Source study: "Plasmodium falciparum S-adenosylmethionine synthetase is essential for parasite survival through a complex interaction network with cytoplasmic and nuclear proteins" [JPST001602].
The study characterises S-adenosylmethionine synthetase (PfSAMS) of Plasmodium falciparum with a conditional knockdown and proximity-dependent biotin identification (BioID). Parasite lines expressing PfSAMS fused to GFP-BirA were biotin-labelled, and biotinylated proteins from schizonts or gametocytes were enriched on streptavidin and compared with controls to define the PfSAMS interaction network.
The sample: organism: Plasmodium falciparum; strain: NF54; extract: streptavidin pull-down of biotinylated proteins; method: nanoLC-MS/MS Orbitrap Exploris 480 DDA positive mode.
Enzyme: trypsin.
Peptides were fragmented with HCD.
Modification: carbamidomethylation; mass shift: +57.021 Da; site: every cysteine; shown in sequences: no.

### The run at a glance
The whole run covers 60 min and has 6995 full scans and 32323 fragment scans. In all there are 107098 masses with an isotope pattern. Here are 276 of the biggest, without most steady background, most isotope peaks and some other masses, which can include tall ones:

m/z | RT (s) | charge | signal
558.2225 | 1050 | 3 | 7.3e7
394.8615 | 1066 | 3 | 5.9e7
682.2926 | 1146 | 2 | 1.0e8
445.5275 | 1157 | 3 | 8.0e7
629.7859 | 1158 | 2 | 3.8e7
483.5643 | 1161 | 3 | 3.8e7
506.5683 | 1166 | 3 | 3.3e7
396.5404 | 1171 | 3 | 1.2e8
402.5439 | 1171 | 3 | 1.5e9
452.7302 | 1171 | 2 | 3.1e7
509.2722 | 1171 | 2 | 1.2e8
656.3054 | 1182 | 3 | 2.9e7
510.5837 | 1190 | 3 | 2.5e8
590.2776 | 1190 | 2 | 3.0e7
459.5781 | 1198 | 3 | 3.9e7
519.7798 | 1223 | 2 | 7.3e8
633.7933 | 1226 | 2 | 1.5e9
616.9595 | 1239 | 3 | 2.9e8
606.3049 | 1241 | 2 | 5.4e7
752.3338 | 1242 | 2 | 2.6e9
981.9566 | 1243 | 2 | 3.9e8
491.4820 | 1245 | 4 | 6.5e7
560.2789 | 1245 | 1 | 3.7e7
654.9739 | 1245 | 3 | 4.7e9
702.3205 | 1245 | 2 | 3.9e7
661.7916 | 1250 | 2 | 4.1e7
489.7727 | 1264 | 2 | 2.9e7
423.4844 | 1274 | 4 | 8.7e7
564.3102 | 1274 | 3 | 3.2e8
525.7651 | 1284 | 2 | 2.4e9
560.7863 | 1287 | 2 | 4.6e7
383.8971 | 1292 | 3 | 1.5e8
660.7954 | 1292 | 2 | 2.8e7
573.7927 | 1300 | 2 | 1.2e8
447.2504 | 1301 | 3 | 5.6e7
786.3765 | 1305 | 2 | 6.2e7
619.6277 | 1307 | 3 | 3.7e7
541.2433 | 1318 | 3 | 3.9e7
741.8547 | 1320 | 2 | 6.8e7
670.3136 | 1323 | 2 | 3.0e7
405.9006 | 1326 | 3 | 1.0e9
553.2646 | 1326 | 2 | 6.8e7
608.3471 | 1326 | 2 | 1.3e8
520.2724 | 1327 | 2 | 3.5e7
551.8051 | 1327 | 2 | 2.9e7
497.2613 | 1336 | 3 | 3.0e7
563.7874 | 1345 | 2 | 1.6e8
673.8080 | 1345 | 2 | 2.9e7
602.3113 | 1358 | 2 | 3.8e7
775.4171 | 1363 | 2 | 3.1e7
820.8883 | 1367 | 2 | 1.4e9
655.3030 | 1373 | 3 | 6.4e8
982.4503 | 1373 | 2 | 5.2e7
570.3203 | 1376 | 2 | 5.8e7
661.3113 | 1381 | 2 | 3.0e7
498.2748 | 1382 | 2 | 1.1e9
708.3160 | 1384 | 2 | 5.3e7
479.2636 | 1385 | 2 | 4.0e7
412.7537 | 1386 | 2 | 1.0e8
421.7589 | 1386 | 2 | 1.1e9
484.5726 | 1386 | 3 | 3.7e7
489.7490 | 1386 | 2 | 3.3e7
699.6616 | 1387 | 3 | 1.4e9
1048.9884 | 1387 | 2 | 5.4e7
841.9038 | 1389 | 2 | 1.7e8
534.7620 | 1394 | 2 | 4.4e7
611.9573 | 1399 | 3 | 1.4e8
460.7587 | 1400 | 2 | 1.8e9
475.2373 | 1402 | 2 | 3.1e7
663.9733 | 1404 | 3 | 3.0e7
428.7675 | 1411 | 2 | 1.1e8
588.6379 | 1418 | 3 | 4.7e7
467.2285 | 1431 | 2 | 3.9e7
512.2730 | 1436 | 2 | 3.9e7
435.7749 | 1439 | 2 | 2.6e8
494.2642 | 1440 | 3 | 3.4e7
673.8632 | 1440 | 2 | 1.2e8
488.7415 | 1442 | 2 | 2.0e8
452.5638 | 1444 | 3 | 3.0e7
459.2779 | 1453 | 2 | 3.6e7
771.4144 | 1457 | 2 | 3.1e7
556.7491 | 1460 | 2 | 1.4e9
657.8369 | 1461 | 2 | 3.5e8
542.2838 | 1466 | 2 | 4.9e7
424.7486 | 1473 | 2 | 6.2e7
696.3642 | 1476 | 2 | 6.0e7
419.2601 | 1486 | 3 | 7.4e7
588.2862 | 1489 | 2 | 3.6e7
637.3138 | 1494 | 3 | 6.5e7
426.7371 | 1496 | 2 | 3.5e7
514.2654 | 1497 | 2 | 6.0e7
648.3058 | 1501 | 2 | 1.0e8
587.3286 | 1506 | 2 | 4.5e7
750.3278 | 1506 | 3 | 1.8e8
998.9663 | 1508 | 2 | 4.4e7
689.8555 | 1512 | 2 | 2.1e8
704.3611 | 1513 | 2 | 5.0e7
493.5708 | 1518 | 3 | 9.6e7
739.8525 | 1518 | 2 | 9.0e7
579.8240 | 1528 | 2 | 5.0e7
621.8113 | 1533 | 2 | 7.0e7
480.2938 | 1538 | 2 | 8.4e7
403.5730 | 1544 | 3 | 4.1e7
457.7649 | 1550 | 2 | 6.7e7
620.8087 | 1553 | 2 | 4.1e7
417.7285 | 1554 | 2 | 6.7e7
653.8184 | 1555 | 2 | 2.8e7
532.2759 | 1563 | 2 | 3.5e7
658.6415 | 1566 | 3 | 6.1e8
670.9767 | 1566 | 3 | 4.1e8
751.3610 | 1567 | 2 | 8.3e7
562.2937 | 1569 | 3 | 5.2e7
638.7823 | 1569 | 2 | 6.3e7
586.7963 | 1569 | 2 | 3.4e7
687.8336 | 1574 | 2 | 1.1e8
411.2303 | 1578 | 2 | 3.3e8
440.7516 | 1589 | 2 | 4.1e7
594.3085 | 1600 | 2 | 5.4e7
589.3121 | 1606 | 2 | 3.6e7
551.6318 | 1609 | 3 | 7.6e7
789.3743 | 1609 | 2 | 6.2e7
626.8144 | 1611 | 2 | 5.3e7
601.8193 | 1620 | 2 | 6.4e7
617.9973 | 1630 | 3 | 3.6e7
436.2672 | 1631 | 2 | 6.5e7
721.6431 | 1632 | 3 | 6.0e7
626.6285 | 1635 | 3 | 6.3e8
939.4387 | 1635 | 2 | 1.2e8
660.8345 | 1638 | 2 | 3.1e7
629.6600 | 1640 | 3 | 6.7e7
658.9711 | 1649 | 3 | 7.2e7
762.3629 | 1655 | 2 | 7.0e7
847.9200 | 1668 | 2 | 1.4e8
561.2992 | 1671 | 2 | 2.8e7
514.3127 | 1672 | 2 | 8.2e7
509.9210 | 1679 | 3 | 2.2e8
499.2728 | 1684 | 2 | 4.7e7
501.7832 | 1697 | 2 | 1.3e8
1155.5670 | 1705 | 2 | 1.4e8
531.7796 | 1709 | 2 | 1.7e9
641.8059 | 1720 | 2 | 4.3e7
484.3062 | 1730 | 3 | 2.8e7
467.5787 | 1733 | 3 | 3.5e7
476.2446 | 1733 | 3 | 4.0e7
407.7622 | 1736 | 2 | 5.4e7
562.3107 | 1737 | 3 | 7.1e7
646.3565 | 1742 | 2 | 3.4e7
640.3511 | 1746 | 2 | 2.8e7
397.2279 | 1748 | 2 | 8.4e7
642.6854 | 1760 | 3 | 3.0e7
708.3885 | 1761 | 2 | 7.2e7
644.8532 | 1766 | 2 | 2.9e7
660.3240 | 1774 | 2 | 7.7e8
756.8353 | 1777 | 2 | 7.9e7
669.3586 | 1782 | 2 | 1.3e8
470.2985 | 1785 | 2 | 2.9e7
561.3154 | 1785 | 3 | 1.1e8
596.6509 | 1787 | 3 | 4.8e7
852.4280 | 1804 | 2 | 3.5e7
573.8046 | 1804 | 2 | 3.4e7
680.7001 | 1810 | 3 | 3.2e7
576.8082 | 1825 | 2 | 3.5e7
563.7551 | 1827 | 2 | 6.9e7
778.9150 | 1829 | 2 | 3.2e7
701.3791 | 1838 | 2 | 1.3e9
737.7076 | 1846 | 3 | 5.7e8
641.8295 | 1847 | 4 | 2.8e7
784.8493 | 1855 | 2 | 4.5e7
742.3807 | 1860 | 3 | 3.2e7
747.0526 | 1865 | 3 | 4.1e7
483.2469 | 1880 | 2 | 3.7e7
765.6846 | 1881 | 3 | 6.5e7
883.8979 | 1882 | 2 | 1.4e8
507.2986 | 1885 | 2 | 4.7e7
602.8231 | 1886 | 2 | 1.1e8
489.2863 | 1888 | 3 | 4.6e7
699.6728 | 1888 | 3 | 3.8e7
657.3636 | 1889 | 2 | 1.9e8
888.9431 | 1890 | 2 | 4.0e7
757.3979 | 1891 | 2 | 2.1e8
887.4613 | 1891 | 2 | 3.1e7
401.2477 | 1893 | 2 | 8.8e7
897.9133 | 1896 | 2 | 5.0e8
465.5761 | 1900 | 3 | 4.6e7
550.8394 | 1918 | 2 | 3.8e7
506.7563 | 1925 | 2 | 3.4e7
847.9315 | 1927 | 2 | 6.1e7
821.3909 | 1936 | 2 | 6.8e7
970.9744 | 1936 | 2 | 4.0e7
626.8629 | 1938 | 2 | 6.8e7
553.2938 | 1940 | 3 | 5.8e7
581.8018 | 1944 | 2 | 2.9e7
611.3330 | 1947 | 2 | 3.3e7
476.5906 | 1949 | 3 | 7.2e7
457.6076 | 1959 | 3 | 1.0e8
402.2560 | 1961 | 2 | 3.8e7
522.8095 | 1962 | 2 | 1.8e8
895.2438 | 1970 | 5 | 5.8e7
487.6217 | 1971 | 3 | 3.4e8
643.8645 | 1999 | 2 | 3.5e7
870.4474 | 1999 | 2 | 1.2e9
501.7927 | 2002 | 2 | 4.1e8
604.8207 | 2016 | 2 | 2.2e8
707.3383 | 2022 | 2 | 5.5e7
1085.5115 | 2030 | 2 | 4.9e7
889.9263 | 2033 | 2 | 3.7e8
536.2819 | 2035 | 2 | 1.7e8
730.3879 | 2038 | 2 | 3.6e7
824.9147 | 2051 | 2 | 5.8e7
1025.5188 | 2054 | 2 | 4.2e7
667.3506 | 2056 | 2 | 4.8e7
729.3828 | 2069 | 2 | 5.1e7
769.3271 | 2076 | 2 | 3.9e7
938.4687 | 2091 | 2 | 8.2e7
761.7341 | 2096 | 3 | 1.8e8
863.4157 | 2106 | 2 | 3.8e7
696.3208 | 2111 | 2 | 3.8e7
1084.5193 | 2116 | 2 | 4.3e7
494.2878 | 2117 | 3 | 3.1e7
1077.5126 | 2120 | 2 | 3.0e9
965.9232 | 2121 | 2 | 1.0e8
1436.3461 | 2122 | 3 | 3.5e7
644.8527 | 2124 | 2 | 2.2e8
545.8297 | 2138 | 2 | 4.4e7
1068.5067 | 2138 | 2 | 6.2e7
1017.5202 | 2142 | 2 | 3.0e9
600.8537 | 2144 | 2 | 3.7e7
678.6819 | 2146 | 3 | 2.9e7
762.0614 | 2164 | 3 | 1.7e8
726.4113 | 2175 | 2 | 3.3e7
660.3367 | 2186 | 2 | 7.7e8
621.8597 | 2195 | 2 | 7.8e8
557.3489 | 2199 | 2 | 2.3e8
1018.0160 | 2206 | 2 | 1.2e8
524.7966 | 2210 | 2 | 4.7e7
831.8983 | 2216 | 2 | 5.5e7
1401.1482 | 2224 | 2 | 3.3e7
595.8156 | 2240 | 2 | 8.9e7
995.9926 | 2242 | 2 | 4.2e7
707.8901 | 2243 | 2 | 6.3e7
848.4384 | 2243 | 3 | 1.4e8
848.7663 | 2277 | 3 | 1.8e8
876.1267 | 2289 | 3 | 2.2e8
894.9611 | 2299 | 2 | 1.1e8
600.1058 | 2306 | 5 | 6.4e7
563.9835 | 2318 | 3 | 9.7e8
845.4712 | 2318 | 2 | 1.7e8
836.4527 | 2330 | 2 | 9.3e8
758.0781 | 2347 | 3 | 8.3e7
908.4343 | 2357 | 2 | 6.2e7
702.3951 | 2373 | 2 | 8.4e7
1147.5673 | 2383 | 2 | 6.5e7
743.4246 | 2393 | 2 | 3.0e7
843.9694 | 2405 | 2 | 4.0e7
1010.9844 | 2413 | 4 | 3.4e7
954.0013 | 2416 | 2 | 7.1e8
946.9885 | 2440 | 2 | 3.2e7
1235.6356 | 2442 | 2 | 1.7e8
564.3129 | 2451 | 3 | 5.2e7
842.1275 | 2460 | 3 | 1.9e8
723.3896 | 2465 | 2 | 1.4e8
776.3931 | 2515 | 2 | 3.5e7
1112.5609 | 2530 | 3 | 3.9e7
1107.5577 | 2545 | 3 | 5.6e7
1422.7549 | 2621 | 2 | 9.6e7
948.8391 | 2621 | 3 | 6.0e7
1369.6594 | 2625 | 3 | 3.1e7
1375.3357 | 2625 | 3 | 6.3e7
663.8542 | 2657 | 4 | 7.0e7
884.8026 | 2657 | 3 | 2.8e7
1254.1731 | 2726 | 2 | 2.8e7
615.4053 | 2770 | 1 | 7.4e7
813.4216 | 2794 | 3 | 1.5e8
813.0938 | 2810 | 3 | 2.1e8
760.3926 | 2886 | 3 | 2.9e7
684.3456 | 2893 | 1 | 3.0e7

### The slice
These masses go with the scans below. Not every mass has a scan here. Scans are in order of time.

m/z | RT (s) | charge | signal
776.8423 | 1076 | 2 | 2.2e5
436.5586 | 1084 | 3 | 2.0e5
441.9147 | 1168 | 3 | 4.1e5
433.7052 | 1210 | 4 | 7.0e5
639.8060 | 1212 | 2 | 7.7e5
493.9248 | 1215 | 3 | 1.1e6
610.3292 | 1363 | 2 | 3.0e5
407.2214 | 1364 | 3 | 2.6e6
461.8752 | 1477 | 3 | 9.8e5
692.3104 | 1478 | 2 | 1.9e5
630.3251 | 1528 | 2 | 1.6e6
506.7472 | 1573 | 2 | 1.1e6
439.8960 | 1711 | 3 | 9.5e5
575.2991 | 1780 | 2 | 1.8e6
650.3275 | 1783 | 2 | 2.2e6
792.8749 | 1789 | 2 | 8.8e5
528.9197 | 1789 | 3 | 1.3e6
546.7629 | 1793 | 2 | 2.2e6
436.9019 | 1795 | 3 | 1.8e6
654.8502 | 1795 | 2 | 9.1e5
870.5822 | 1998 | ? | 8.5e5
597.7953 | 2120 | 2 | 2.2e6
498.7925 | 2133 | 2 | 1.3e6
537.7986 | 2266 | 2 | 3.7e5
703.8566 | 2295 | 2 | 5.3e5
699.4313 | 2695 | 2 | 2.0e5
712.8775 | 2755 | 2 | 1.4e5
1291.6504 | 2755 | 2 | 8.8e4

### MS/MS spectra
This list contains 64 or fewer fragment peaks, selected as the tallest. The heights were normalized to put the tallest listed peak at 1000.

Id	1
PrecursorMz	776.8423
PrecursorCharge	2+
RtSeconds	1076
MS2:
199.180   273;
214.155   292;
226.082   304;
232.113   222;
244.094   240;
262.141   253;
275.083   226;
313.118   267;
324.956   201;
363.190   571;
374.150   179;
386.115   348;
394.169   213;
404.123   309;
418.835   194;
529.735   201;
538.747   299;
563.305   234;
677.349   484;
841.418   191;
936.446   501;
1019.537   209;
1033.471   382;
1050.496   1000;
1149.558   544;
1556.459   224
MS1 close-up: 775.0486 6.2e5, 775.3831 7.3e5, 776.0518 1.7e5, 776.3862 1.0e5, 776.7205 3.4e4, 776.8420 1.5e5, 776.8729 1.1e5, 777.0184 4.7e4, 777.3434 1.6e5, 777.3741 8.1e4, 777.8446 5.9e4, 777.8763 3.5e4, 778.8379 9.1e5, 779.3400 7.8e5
Leading candidate: ENCVNCVNTVTDK (confidence 99%)
Peak annotations:
* 226.082 = b2-H2O
* 244.094 = b2
* 262.141 = y2
* 275.083 = int(NC)
* 363.190 = y3
* 374.150 = int(NCV)
* 386.115 = b3-H2O
* 404.123 = b3
* 563.305 = y5
* 677.349 = y6
* 936.446 = y8
* 1033.471 = y9-NH3
* 1050.496 = y9
* 1149.558 = y10

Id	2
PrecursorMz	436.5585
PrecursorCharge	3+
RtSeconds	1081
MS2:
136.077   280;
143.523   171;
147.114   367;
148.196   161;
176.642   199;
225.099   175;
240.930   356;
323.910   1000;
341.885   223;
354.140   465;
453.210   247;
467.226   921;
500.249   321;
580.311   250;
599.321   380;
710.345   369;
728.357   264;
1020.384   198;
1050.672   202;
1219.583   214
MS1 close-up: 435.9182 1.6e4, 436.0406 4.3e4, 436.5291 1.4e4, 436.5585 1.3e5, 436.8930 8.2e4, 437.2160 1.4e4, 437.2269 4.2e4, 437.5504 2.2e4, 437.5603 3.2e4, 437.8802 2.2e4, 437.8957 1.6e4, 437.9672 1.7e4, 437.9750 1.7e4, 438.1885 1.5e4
Leading candidate: HTDLIEVSHEK (confidence 99%)
Peak annotations:
* 147.114 = y1
* 225.099 = int(SH)
* 354.140 = b3
* 453.210 = int(EVSH)
* 467.226 = b4
* 500.249 = y4
* 580.311 = b5
* 599.321 = y5
* 710.345 = y6-H2O
* 728.357 = y6

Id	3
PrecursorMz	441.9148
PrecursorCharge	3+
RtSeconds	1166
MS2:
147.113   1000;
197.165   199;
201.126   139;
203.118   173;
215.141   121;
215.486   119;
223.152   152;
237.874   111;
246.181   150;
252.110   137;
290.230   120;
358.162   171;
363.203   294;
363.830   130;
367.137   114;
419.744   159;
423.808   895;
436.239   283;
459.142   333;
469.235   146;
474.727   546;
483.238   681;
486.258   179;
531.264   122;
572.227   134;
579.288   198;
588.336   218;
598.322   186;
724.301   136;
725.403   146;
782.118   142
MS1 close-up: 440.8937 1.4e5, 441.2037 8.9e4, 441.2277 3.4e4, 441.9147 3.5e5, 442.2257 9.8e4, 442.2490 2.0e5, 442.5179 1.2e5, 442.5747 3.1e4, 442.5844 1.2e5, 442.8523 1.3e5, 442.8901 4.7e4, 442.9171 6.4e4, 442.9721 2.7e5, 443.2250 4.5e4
Leading candidate: KIEDIHNDIVK (confidence 99%)
Peak annotations:
* 147.113 = y1
* 246.181 = y2
* 252.110 = int(HN)
* 358.162 = int(IED)
* 363.203 = y6++
* 367.137 = int(HND)
* 419.744 = y7++
* 436.239 = prec-NH3+++
* 469.235 = b4-NH3
* 474.727 = b8-NH3++
* 483.238 = b8++
* 486.258 = b4
* 531.264 = b9-NH3++
* 588.336 = y5
* 598.322 = y10++
* 725.403 = y6

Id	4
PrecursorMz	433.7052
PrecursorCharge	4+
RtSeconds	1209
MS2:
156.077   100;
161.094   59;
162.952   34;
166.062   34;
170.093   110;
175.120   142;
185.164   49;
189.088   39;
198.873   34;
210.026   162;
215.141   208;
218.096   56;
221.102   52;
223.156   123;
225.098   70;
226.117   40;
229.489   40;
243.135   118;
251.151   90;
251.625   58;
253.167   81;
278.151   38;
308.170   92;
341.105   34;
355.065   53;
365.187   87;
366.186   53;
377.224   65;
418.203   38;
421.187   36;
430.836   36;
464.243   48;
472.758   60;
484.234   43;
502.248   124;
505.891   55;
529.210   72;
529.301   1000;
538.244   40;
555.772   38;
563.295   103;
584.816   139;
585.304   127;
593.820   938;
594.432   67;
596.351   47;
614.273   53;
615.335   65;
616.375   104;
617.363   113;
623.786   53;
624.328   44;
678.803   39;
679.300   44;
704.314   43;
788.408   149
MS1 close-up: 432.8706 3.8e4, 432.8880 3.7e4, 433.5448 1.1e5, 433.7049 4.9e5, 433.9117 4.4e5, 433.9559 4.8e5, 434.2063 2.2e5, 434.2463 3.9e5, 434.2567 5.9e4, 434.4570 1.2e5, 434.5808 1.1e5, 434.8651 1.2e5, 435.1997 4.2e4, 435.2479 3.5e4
Leading candidate: INMQHTNYDIHSMK (confidence 90%)
Peak annotations:
* 251.625 = y4++
* 278.151 = y2
* 308.170 = y5++
* 365.187 = y3
* 484.234 = y4-H2O
* 502.248 = y4
* 614.273 = y10-H2O++
* 615.335 = y5
* 678.803 = y11-NH3++
* 679.300 = y11-NH3++ iso1

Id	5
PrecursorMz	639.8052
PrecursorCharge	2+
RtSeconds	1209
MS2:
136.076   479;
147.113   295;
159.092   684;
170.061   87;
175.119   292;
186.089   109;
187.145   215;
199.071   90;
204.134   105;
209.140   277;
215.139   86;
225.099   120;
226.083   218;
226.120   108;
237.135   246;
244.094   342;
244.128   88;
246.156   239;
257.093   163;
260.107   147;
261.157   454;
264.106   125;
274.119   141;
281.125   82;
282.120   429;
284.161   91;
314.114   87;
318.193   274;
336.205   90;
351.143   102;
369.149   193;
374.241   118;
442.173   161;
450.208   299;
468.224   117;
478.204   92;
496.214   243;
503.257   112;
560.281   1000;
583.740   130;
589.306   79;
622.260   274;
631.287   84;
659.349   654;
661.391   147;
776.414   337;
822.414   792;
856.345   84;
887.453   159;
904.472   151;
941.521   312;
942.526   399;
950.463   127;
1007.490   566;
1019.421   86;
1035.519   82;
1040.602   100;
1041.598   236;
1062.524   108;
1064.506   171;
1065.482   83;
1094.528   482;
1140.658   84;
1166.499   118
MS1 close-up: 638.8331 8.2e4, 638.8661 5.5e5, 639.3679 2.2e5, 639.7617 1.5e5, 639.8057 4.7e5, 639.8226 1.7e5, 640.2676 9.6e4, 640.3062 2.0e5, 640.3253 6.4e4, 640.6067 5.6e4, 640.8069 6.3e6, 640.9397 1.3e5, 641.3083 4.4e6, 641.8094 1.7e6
Leading candidate: ENMQDSSLINK (confidence 99%)
Peak annotations:
* 147.113 = y1
* 226.083 = b2-H2O
* 244.094 = b2
* 244.128 = y2-NH3
* 261.157 = y2
* 374.241 = y3
* 631.287 = prec-NH3++
* 661.391 = y6
* 776.414 = y7
* 887.453 = y8-NH3
* 904.472 = y8
* 1035.519 = y9

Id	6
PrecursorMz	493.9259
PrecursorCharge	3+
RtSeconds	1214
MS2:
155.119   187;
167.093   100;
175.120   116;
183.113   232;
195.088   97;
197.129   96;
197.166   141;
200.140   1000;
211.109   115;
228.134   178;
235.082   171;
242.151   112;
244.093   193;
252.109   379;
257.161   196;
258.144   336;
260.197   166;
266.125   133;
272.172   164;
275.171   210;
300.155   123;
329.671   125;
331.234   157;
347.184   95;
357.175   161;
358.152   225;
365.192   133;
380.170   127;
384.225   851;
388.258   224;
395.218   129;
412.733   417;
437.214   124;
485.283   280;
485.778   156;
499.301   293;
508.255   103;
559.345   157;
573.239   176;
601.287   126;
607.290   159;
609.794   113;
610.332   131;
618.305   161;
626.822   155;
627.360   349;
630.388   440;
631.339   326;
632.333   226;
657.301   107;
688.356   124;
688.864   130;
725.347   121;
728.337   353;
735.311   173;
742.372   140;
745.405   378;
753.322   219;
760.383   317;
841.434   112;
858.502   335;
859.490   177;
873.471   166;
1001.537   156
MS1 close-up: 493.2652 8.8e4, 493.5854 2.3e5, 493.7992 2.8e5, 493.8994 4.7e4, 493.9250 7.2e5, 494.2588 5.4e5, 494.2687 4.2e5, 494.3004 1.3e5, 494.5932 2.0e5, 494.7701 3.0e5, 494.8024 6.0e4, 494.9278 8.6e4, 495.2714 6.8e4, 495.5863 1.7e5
Leading candidate: NINHQLENELQK (confidence 99%)
Peak annotations:
* 200.140 = a2
* 211.109 = b2-NH3
* 228.134 = b2
* 257.161 = y2-H2O
* 258.144 = y2-NH3
* 275.171 = y2
* 357.175 = int(LEN)
* 365.192 = int(INH)
* 380.170 = int(NHQ)
* 388.258 = y3
* 508.255 = int(HQLE)
* 607.290 = b5
* 618.305 = y10-NH3++
* 626.822 = y10++
* 631.339 = y5
* 742.372 = y6-H2O
* 760.383 = y6
* 873.471 = y7
* 1001.537 = y8
Likely also present: YGHALDALK/2 at m/z 494.27, with y2 260.197, y3 331.234, b3 358.152, y5 559.345, b6 657.301, b7 728.337

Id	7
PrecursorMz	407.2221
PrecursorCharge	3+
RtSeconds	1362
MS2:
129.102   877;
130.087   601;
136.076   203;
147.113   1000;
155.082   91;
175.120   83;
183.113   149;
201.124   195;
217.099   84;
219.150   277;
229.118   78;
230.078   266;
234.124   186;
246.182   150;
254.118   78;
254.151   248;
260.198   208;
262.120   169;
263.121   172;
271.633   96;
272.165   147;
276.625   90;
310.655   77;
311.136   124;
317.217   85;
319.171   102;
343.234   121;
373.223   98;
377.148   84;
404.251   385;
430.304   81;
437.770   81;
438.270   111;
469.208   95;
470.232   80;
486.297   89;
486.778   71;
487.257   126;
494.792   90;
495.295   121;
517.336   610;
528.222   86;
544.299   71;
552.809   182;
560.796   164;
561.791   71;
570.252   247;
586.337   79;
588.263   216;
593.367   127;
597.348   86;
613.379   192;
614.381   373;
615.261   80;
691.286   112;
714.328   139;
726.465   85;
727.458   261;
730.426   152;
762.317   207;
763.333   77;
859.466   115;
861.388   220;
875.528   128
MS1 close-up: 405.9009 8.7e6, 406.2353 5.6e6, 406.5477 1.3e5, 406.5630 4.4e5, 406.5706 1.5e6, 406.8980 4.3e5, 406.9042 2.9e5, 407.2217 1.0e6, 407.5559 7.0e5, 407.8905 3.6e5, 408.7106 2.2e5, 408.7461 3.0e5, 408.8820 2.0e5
Leading candidate: VFNEHYAVIK (confidence 99%)
Peak annotations:
* 129.102 = y1-H2O
* 130.087 = y1-NH3
* 136.076 = Imm-Y
* 147.113 = y1
* 219.150 = a2
* 260.198 = y2
* 430.304 = y4
* 487.257 = y8++
* 528.222 = int(FNEH)
* 560.796 = y9++
* 593.367 = y5
* 730.426 = y6
* 859.466 = y7
* 861.388 = b7

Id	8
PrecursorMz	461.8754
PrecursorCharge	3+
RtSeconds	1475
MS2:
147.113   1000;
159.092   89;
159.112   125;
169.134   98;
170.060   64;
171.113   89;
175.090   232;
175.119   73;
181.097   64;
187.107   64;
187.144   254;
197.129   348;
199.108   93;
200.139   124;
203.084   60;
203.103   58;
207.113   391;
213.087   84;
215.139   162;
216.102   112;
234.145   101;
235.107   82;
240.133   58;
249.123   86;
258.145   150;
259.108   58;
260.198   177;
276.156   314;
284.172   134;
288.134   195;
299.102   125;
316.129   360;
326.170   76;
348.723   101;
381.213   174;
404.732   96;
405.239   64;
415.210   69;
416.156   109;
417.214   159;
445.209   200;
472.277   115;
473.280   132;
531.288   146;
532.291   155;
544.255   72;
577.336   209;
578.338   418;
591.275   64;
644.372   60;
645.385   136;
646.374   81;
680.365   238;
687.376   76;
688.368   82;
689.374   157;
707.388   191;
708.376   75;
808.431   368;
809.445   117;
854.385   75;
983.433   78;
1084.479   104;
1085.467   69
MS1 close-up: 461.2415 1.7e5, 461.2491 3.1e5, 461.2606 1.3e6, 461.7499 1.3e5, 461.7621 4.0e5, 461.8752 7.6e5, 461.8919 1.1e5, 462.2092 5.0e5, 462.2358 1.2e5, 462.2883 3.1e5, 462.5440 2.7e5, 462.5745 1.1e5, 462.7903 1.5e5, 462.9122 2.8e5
Leading candidate: MAPTEFYEMHK (confidence 99%)
Peak annotations:
* 147.113 = y1
* 175.090 = a2
* 203.084 = b2
* 284.172 = y2
* 415.210 = y3
* 544.255 = y4
* 591.275 = y9++
* 854.385 = y6
* 983.433 = y7
* 1084.479 = y8

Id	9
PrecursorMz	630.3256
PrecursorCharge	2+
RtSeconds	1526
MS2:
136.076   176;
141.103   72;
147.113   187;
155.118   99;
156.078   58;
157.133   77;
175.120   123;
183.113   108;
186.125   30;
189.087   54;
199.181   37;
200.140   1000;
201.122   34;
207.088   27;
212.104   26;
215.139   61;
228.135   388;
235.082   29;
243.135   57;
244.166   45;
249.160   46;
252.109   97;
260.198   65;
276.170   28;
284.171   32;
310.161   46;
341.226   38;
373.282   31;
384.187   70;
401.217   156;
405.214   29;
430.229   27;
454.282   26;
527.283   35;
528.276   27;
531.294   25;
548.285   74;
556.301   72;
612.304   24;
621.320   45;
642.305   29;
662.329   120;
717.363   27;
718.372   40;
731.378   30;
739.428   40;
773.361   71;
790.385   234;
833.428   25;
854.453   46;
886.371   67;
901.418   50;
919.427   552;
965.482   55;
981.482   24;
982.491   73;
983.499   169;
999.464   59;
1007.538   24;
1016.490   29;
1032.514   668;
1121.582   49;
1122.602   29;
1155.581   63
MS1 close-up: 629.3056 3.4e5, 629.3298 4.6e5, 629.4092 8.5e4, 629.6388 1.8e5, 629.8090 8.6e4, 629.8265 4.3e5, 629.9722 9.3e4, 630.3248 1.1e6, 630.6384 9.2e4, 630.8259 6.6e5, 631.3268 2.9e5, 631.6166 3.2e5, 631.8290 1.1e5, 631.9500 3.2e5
Leading candidate: NIIEQNFPER (confidence 99%)
Peak annotations:
* 175.120 = y1
* 200.140 = a2
* 215.139 = int(IE-CO)
* 228.135 = b2
* 243.135 = int(IE)
* 384.187 = y3-NH3
* 401.217 = y3
* 548.285 = y4
* 621.320 = prec-H2O++
* 662.329 = y5
* 773.361 = y6-NH3
* 790.385 = y6
* 901.418 = y7-H2O
* 919.427 = y7
* 1032.514 = y8

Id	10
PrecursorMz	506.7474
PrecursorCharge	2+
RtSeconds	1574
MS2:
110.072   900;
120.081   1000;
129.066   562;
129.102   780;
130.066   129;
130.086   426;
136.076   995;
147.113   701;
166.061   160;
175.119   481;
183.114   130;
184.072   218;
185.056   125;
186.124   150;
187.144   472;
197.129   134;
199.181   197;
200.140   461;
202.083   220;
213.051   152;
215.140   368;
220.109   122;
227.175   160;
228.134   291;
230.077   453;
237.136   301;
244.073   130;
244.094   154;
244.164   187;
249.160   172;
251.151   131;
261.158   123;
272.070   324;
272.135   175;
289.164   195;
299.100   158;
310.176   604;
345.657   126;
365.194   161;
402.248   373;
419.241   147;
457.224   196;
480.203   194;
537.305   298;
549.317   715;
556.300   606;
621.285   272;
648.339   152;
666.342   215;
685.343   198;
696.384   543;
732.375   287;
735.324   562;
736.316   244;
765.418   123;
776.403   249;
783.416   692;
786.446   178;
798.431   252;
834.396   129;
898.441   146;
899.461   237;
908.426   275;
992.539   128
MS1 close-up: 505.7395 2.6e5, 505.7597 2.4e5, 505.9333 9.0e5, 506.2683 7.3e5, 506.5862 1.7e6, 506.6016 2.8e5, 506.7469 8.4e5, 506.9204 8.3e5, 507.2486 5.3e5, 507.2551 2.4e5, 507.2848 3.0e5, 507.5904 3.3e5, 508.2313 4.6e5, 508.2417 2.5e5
Leading candidate: NDSFFINR (confidence 99%)
Peak annotations:
* 120.081 = Imm-F
* 175.119 = y1
* 202.083 = a2
* 213.051 = b2-NH3
* 230.077 = b2
* 272.135 = y2-NH3
* 289.164 = y2
* 299.100 = b3-H2O
* 402.248 = y3
* 549.317 = y4
* 696.384 = y5
* 783.416 = y6
* 898.441 = y7

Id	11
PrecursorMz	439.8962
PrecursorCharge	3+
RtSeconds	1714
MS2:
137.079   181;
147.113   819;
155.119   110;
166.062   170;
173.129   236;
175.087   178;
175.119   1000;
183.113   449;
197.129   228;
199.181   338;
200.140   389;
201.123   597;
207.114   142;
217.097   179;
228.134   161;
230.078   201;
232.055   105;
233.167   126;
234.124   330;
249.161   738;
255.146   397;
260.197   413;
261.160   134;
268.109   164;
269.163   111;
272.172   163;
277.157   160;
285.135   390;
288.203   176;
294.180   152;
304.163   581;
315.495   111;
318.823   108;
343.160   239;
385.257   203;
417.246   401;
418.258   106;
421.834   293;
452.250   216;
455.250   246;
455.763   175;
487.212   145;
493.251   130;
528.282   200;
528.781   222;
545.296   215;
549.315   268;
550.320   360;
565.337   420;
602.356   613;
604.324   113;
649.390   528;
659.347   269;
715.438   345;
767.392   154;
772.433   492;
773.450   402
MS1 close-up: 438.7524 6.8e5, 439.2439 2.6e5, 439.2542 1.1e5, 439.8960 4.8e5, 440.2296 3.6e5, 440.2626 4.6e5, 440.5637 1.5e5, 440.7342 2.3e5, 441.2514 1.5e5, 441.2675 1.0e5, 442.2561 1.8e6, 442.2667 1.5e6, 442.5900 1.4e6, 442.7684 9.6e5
Leading candidate: NFFHLNQIER (confidence 99%)
Peak annotations:
* 175.119 = y1
* 234.124 = a2
* 304.163 = y2
* 417.246 = y3
* 455.250 = y7++
* 493.251 = int(HLNQ)
* 528.282 = y4-NH3
* 528.781 = y8++
* 659.347 = y5
* 772.433 = y6

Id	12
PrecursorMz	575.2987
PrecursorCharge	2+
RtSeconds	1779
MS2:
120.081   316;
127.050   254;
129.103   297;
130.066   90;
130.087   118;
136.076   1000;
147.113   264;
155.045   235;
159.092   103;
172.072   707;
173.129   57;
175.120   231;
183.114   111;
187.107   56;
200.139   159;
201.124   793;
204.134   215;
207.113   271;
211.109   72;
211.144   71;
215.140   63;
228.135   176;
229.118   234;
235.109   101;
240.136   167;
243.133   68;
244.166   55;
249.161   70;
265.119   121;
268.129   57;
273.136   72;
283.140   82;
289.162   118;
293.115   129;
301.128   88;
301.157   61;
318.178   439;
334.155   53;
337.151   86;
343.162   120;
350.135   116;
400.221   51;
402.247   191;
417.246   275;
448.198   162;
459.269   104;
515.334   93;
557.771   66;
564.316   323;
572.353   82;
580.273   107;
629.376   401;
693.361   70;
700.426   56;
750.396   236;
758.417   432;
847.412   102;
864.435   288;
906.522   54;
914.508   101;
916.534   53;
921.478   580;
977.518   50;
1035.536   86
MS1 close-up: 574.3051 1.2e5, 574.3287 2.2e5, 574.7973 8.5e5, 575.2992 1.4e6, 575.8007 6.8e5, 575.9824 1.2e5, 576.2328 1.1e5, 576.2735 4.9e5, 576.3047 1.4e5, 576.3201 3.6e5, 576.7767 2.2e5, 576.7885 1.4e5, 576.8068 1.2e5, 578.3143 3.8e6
Leading candidate: DLYENLINR (confidence 99%)
Peak annotations:
* 136.076 = Imm-Y
* 175.120 = y1
* 201.124 = a2
* 211.109 = b2-H2O
* 229.118 = b2
* 289.162 = y2
* 402.247 = y3
* 515.334 = y4
* 629.376 = y5
* 758.417 = y6
* 921.478 = y7
Likely also present: GNINWFVNGK/2 at m/z 574.80, with y1 147.113, b2 172.072, y2 204.134, y3 318.178, y4 417.246, y5 564.316, y6 750.396, y7 864.435, y8 977.518

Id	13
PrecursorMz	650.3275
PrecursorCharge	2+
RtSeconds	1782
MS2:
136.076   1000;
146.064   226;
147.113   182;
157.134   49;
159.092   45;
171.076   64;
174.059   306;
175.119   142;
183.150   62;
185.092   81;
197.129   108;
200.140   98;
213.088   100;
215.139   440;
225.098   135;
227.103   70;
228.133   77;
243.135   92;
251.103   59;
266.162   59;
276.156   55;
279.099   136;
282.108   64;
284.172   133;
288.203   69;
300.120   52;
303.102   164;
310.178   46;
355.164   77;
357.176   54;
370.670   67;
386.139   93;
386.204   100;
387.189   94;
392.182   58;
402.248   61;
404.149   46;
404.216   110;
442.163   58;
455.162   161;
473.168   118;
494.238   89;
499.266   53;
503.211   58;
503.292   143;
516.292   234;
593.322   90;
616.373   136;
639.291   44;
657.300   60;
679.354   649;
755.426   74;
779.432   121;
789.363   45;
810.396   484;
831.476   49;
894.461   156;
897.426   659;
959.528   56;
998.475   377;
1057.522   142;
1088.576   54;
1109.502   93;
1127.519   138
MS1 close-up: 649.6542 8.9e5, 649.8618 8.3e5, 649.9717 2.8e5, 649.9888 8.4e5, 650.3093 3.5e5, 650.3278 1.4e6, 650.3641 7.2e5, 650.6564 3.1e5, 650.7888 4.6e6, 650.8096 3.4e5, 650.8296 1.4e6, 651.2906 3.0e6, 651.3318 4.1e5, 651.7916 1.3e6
Leading candidate: ELYDYLVQEK (confidence 99%)
Peak annotations:
* 136.076 = Imm-Y
* 147.113 = y1
* 215.139 = a2
* 243.135 = b2
* 276.156 = y2
* 357.176 = int(VQE)
* 386.204 = y3-H2O
* 387.189 = y3-NH3
* 392.182 = int(LYD)
* 404.216 = y3
* 442.163 = int(YDY)
* 503.211 = b4-H2O
* 503.292 = y4
* 616.373 = y5
* 779.432 = y6
* 894.461 = y7
* 1057.522 = y8

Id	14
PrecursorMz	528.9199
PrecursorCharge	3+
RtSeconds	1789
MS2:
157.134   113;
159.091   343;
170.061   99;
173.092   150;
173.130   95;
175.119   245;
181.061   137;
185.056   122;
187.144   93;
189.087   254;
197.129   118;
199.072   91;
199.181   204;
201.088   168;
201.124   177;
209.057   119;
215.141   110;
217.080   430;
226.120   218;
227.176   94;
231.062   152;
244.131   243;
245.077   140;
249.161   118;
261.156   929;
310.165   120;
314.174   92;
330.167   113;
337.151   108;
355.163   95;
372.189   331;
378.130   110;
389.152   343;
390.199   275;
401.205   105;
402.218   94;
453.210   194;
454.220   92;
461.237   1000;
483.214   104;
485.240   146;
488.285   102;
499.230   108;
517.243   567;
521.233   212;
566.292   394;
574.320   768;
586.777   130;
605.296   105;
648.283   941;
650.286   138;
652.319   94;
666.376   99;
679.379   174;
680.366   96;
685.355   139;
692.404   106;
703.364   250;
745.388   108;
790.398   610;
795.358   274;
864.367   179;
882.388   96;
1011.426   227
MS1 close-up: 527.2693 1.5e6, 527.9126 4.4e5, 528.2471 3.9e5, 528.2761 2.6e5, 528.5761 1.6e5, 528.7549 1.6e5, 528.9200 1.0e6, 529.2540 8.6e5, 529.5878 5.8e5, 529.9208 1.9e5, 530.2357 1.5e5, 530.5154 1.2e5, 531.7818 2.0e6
Leading candidate: KCLDMFSELAENK (confidence 99%)
Peak annotations:
* 173.092 = int(AE-CO)
* 189.087 = int(SE-CO)
* 199.072 = int(SE-H2O)
* 201.088 = int(AE)
* 217.080 = int(SE)
* 244.131 = y2-NH3
* 261.156 = y2
* 314.174 = int(ELA)
* 330.167 = int(SEL)
* 372.189 = y3-H2O
* 389.152 = int(CLD)
* 390.199 = y3
* 401.205 = int(SELA)
* 402.218 = b3
* 461.237 = y4
* 499.230 = b4-H2O
* 517.243 = b4
* 574.320 = y5
* 648.283 = b5
* 685.355 = y6-H2O
* 703.364 = y6
* 790.398 = y7
* 795.358 = b6
* 864.367 = b7-H2O
* 882.388 = b7
* 1011.426 = b8

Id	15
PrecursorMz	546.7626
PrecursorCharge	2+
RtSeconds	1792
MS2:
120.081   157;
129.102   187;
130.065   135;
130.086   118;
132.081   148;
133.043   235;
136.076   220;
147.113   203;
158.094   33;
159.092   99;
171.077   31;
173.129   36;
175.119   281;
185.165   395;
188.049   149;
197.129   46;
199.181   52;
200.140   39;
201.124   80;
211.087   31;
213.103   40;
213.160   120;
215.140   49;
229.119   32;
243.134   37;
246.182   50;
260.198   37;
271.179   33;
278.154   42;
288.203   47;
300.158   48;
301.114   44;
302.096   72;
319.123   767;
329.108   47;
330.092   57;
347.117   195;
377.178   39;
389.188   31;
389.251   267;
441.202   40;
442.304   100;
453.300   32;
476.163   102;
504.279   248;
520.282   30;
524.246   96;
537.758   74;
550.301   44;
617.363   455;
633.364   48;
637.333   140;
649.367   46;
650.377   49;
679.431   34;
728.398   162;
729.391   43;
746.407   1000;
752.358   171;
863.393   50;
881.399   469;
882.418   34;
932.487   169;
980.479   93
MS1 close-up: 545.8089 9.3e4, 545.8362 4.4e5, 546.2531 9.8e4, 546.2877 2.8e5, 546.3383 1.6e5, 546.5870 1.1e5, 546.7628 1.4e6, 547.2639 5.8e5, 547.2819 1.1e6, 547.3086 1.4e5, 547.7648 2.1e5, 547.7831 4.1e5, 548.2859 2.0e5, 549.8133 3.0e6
Leading candidate: CWELDTLR (confidence 99%)
Peak annotations:
* 133.043 = a1
* 158.094 = y1-NH3
* 159.092 = Imm-W
* 175.119 = y1
* 197.129 = int(TL-H2O)
* 201.124 = int(LD-CO)
* 215.140 = int(TL)
* 229.119 = int(LD)
* 243.134 = int(EL)
* 271.179 = y2-NH3
* 288.203 = y2
* 319.123 = a2
* 329.108 = b2-H2O
* 347.117 = b2
* 389.251 = y3
* 476.163 = b3
* 504.279 = y4
* 537.758 = prec-H2O++
* 617.363 = y5
* 728.398 = y6-H2O
* 746.407 = y6
* 932.487 = y7
Likely also present: LVEDLFSDR/2 at m/z 547.28, with b2 213.160, y3 377.178, y4 524.246, y5 637.333, y6 752.358, y7 881.399

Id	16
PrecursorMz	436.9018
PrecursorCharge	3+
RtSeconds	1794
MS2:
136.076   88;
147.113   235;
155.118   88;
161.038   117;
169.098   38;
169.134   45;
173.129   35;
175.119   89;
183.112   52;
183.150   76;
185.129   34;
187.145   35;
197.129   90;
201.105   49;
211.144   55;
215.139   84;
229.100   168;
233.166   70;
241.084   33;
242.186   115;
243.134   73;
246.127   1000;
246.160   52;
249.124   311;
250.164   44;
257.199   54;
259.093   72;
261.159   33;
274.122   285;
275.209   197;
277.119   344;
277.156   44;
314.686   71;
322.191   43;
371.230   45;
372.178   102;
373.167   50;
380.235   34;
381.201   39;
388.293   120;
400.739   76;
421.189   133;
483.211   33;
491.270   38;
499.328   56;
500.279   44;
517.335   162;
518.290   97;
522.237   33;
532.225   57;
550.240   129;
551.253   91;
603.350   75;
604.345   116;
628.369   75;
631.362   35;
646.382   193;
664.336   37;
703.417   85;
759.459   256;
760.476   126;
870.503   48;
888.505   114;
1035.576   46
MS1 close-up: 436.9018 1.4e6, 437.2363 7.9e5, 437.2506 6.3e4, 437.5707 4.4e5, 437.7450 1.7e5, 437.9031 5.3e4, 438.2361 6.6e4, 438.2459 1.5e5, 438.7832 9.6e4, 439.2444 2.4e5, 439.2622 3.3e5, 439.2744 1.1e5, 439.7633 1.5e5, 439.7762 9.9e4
Leading candidate: CIFELEELKK (confidence 99%)
Peak annotations:
* 147.113 = y1
* 215.139 = int(EL-CO)
* 233.166 = int(IF-CO)
* 241.084 = int(EE-H2O)
* 242.186 = int(LK)
* 243.134 = int(EL)
* 246.127 = a2
* 249.124 = int(FE-CO)
* 250.164 = y4-H2O++
* 257.199 = y2-H2O
* 259.093 = int(EE)
* 261.159 = int(IF)
* 274.122 = b2
* 275.209 = y2
* 277.119 = int(FE)
* 314.686 = y5-H2O++
* 371.230 = y6-H2O++
* 372.178 = int(ELE)
* 380.235 = y6++
* 388.293 = y3
* 421.189 = b3
* 499.328 = y4-H2O
* 517.335 = y4
* 518.290 = y8++
* 522.237 = a4
* 532.225 = b4-H2O
* 550.240 = b4
* 628.369 = y5-H2O
* 646.382 = y5
* 759.459 = y6
* 870.503 = y7-H2O
* 888.505 = y7
* 1035.576 = y8

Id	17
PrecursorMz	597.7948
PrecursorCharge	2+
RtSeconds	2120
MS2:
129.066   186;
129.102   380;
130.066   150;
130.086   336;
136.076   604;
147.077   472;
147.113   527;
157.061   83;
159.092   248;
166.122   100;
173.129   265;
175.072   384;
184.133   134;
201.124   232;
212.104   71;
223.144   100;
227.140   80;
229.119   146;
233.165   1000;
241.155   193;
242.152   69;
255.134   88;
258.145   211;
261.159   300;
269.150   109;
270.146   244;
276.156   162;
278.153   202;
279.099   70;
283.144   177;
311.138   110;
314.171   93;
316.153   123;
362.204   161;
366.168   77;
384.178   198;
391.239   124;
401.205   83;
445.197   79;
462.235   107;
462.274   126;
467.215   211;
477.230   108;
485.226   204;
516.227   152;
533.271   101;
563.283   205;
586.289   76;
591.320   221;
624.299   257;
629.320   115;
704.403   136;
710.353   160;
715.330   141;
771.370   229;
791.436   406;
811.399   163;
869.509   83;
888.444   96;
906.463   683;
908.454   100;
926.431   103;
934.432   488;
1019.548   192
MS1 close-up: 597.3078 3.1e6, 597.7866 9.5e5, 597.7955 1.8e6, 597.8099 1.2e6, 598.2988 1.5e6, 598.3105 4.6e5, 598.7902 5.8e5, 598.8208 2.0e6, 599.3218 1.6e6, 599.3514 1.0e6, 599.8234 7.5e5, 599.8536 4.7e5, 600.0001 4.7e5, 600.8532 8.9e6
Leading candidate: FIYFFDTNK (confidence 99%)
Peak annotations:
* 129.102 = y1-H2O
* 130.086 = y1-NH3
* 136.076 = Imm-Y
* 147.113 = y1
* 233.165 = a2
* 261.159 = b2
* 362.204 = y3
* 477.230 = y4
* 624.299 = y5
* 771.370 = y6
* 934.432 = b7

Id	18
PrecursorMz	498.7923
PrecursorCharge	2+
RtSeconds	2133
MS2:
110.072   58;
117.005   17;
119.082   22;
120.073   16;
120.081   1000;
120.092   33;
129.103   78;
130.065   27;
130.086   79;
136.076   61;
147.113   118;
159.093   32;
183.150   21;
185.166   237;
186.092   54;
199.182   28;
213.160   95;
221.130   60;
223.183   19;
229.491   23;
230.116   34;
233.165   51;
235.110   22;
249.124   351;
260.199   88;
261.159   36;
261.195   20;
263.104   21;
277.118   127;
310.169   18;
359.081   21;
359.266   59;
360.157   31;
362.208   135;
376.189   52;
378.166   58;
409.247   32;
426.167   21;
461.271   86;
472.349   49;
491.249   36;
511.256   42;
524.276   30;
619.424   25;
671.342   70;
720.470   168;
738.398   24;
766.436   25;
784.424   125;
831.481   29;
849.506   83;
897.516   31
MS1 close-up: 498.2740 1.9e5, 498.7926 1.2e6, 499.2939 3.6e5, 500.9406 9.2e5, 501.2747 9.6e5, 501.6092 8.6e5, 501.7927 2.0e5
Leading candidate: FETFLVIK (confidence 99%)
Peak annotations:
* 120.081 = Imm-F
* 129.103 = y1-H2O
* 130.086 = y1-NH3
* 147.113 = y1
* 185.166 = int(LV-CO)
* 213.160 = int(LV)
* 233.165 = int(FL-CO)
* 249.124 = a2
* 260.199 = y2
* 261.159 = int(FL)
* 277.118 = b2
* 359.266 = y3
* 360.157 = b3-H2O
* 362.208 = int(TFL)
* 378.166 = b3
* 472.349 = y4
* 491.249 = int(ETFL)
* 619.424 = y5
* 720.470 = y6
* 849.506 = y7

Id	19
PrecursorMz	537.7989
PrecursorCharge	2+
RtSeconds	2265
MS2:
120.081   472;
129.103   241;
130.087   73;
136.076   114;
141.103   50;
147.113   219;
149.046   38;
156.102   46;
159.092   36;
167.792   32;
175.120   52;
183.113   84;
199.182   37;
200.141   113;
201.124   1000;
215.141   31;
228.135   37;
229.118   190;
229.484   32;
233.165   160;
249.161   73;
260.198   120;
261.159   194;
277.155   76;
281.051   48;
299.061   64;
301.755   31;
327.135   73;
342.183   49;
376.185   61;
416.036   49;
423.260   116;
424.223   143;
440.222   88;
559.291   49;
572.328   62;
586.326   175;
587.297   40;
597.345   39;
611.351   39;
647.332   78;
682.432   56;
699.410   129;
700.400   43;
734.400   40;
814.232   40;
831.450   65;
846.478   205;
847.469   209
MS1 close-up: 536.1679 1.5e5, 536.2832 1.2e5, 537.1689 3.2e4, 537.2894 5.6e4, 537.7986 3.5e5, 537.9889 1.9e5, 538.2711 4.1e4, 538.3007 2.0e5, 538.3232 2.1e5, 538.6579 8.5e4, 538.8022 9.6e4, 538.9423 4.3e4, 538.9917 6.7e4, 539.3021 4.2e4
Leading candidate: DLFIYYIK (confidence 99%)
Peak annotations:
* 120.081 = Imm-F
* 129.103 = y1-H2O
* 130.087 = y1-NH3
* 136.076 = Imm-Y
* 147.113 = y1
* 201.124 = a2
* 229.118 = b2
* 233.165 = int(LF-CO)
* 249.161 = int(IY-CO)
* 260.198 = y2
* 261.159 = int(LF)
* 277.155 = int(IY)
* 327.135 = int(YY)
* 376.185 = b3
* 423.260 = y3
* 424.223 = int(FIY)
* 440.222 = int(IYY)
* 586.326 = y4
* 699.410 = y5
* 846.478 = y6

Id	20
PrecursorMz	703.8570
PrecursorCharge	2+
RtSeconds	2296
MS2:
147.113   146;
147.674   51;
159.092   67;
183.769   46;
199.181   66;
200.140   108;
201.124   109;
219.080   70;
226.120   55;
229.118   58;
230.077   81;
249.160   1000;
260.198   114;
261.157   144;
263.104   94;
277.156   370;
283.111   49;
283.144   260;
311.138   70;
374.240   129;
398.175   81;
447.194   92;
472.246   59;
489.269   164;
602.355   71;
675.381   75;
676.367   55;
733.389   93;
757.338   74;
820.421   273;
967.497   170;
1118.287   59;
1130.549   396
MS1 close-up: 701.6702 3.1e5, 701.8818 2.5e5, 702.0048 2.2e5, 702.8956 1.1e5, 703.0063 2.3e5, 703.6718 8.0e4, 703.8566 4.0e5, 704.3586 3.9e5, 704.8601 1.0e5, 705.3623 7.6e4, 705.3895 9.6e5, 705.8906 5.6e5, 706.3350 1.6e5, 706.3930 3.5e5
Leading candidate: YIYFSMIDLNK (confidence 99%)
Peak annotations:
* 147.113 = y1
* 201.124 = int(ID-CO)
* 219.080 = int(SM)
* 229.118 = int(ID)
* 249.160 = a2
* 261.157 = y2
* 277.156 = b2
* 283.144 = int(YF-CO)
* 311.138 = int(YF)
* 374.240 = y3
* 398.175 = int(YFS)
* 447.194 = int(SMID)
* 472.246 = y4-NH3
* 489.269 = y4
* 602.355 = y5
* 733.389 = y6
* 820.421 = y7
* 967.497 = y8
* 1130.549 = y9

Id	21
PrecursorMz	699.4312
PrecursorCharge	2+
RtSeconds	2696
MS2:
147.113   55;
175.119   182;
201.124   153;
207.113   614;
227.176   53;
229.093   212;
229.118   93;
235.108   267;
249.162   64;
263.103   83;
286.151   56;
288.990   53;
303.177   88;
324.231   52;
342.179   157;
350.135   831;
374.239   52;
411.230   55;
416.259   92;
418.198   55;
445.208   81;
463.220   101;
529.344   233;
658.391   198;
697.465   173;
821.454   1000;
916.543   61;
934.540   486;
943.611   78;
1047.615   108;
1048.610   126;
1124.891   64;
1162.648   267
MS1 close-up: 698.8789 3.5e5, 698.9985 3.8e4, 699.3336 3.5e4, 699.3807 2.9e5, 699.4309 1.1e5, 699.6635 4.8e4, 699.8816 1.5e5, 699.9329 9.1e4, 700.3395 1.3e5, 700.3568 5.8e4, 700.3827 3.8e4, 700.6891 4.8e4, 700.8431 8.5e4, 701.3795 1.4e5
Leading candidate: NNLLFVPLINIK (confidence 90%)
Peak annotations:
* 147.113 = y1
* 229.093 = b2
* 342.179 = b3
* 374.239 = y3
* 697.465 = y6
* 943.611 = y8
Likely also present: SFDLLYELIQR/2 at m/z 698.88, with y1 175.119, b2 235.108, y2 303.177, b3 350.135, b4 463.220, y4 529.344, y5 658.391, y6 821.454, y7 934.540, y9 1162.648

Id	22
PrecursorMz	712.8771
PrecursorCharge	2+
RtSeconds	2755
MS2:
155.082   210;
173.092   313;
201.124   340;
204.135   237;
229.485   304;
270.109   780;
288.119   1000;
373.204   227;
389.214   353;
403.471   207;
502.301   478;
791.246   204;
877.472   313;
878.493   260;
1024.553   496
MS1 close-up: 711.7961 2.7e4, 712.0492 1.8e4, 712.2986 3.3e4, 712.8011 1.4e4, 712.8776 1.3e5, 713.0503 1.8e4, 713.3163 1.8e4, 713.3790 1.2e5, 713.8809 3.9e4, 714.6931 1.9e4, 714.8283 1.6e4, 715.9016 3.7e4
Leading candidate: ATDLFDFILNAGK (confidence 99%)
Peak annotations:
* 155.082 = b2-H2O
* 173.092 = b2
* 204.135 = y2
* 270.109 = b3-H2O
* 288.119 = b3
* 389.214 = y4
* 502.301 = y5
* 877.472 = y8
* 1024.553 = y9

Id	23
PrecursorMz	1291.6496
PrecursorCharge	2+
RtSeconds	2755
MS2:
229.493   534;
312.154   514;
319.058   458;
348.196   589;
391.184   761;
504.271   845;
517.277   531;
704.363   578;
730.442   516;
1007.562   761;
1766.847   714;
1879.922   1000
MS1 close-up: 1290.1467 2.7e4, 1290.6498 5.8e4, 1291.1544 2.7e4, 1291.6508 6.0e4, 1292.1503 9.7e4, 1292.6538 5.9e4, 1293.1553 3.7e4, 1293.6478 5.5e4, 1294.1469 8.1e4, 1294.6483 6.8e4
Leading candidate: SFLENILNEQNCINYLLIEDK (confidence 90%)
Peak annotations:
* 348.196 = b3
* 391.184 = y3
* 504.271 = y4
* 704.363 = b6
* 730.442 = y6
* 1007.562 = y8

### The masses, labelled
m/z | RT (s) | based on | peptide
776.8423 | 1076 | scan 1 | ENCVNCVNTVTDK
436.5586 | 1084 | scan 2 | HTDLIEVSHEK
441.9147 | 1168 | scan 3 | KIEDIHNDIVK
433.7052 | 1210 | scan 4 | INMQHTNYDIHSMK
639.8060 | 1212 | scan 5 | ENMQDSSLINK
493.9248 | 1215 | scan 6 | NINHQLENELQK
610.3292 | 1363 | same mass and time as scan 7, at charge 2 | VFNEHYAVIK
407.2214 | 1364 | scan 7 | VFNEHYAVIK
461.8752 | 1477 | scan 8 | MAPTEFYEMHK
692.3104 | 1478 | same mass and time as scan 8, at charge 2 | MAPTEFYEMHK
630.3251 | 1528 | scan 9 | NIIEQNFPER
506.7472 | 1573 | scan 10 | NDSFFINR
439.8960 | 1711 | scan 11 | NFFHLNQIER
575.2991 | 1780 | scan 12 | DLYENLINR
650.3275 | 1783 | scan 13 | ELYDYLVQEK
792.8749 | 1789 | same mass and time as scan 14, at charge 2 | KCLDMFSELAENK
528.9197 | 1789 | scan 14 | KCLDMFSELAENK
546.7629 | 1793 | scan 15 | CWELDTLR
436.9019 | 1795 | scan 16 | CIFELEELKK
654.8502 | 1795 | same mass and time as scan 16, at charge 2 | CIFELEELKK
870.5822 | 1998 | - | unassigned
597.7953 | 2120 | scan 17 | FIYFFDTNK
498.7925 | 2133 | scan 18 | FETFLVIK
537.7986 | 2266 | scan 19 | DLFIYYIK
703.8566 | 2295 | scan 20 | YIYFSMIDLNK
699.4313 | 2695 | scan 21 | NNLLFVPLINIK
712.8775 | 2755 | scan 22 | ATDLFDFILNAGK
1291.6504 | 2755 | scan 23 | SFLENILNEQNCINYLLIEDK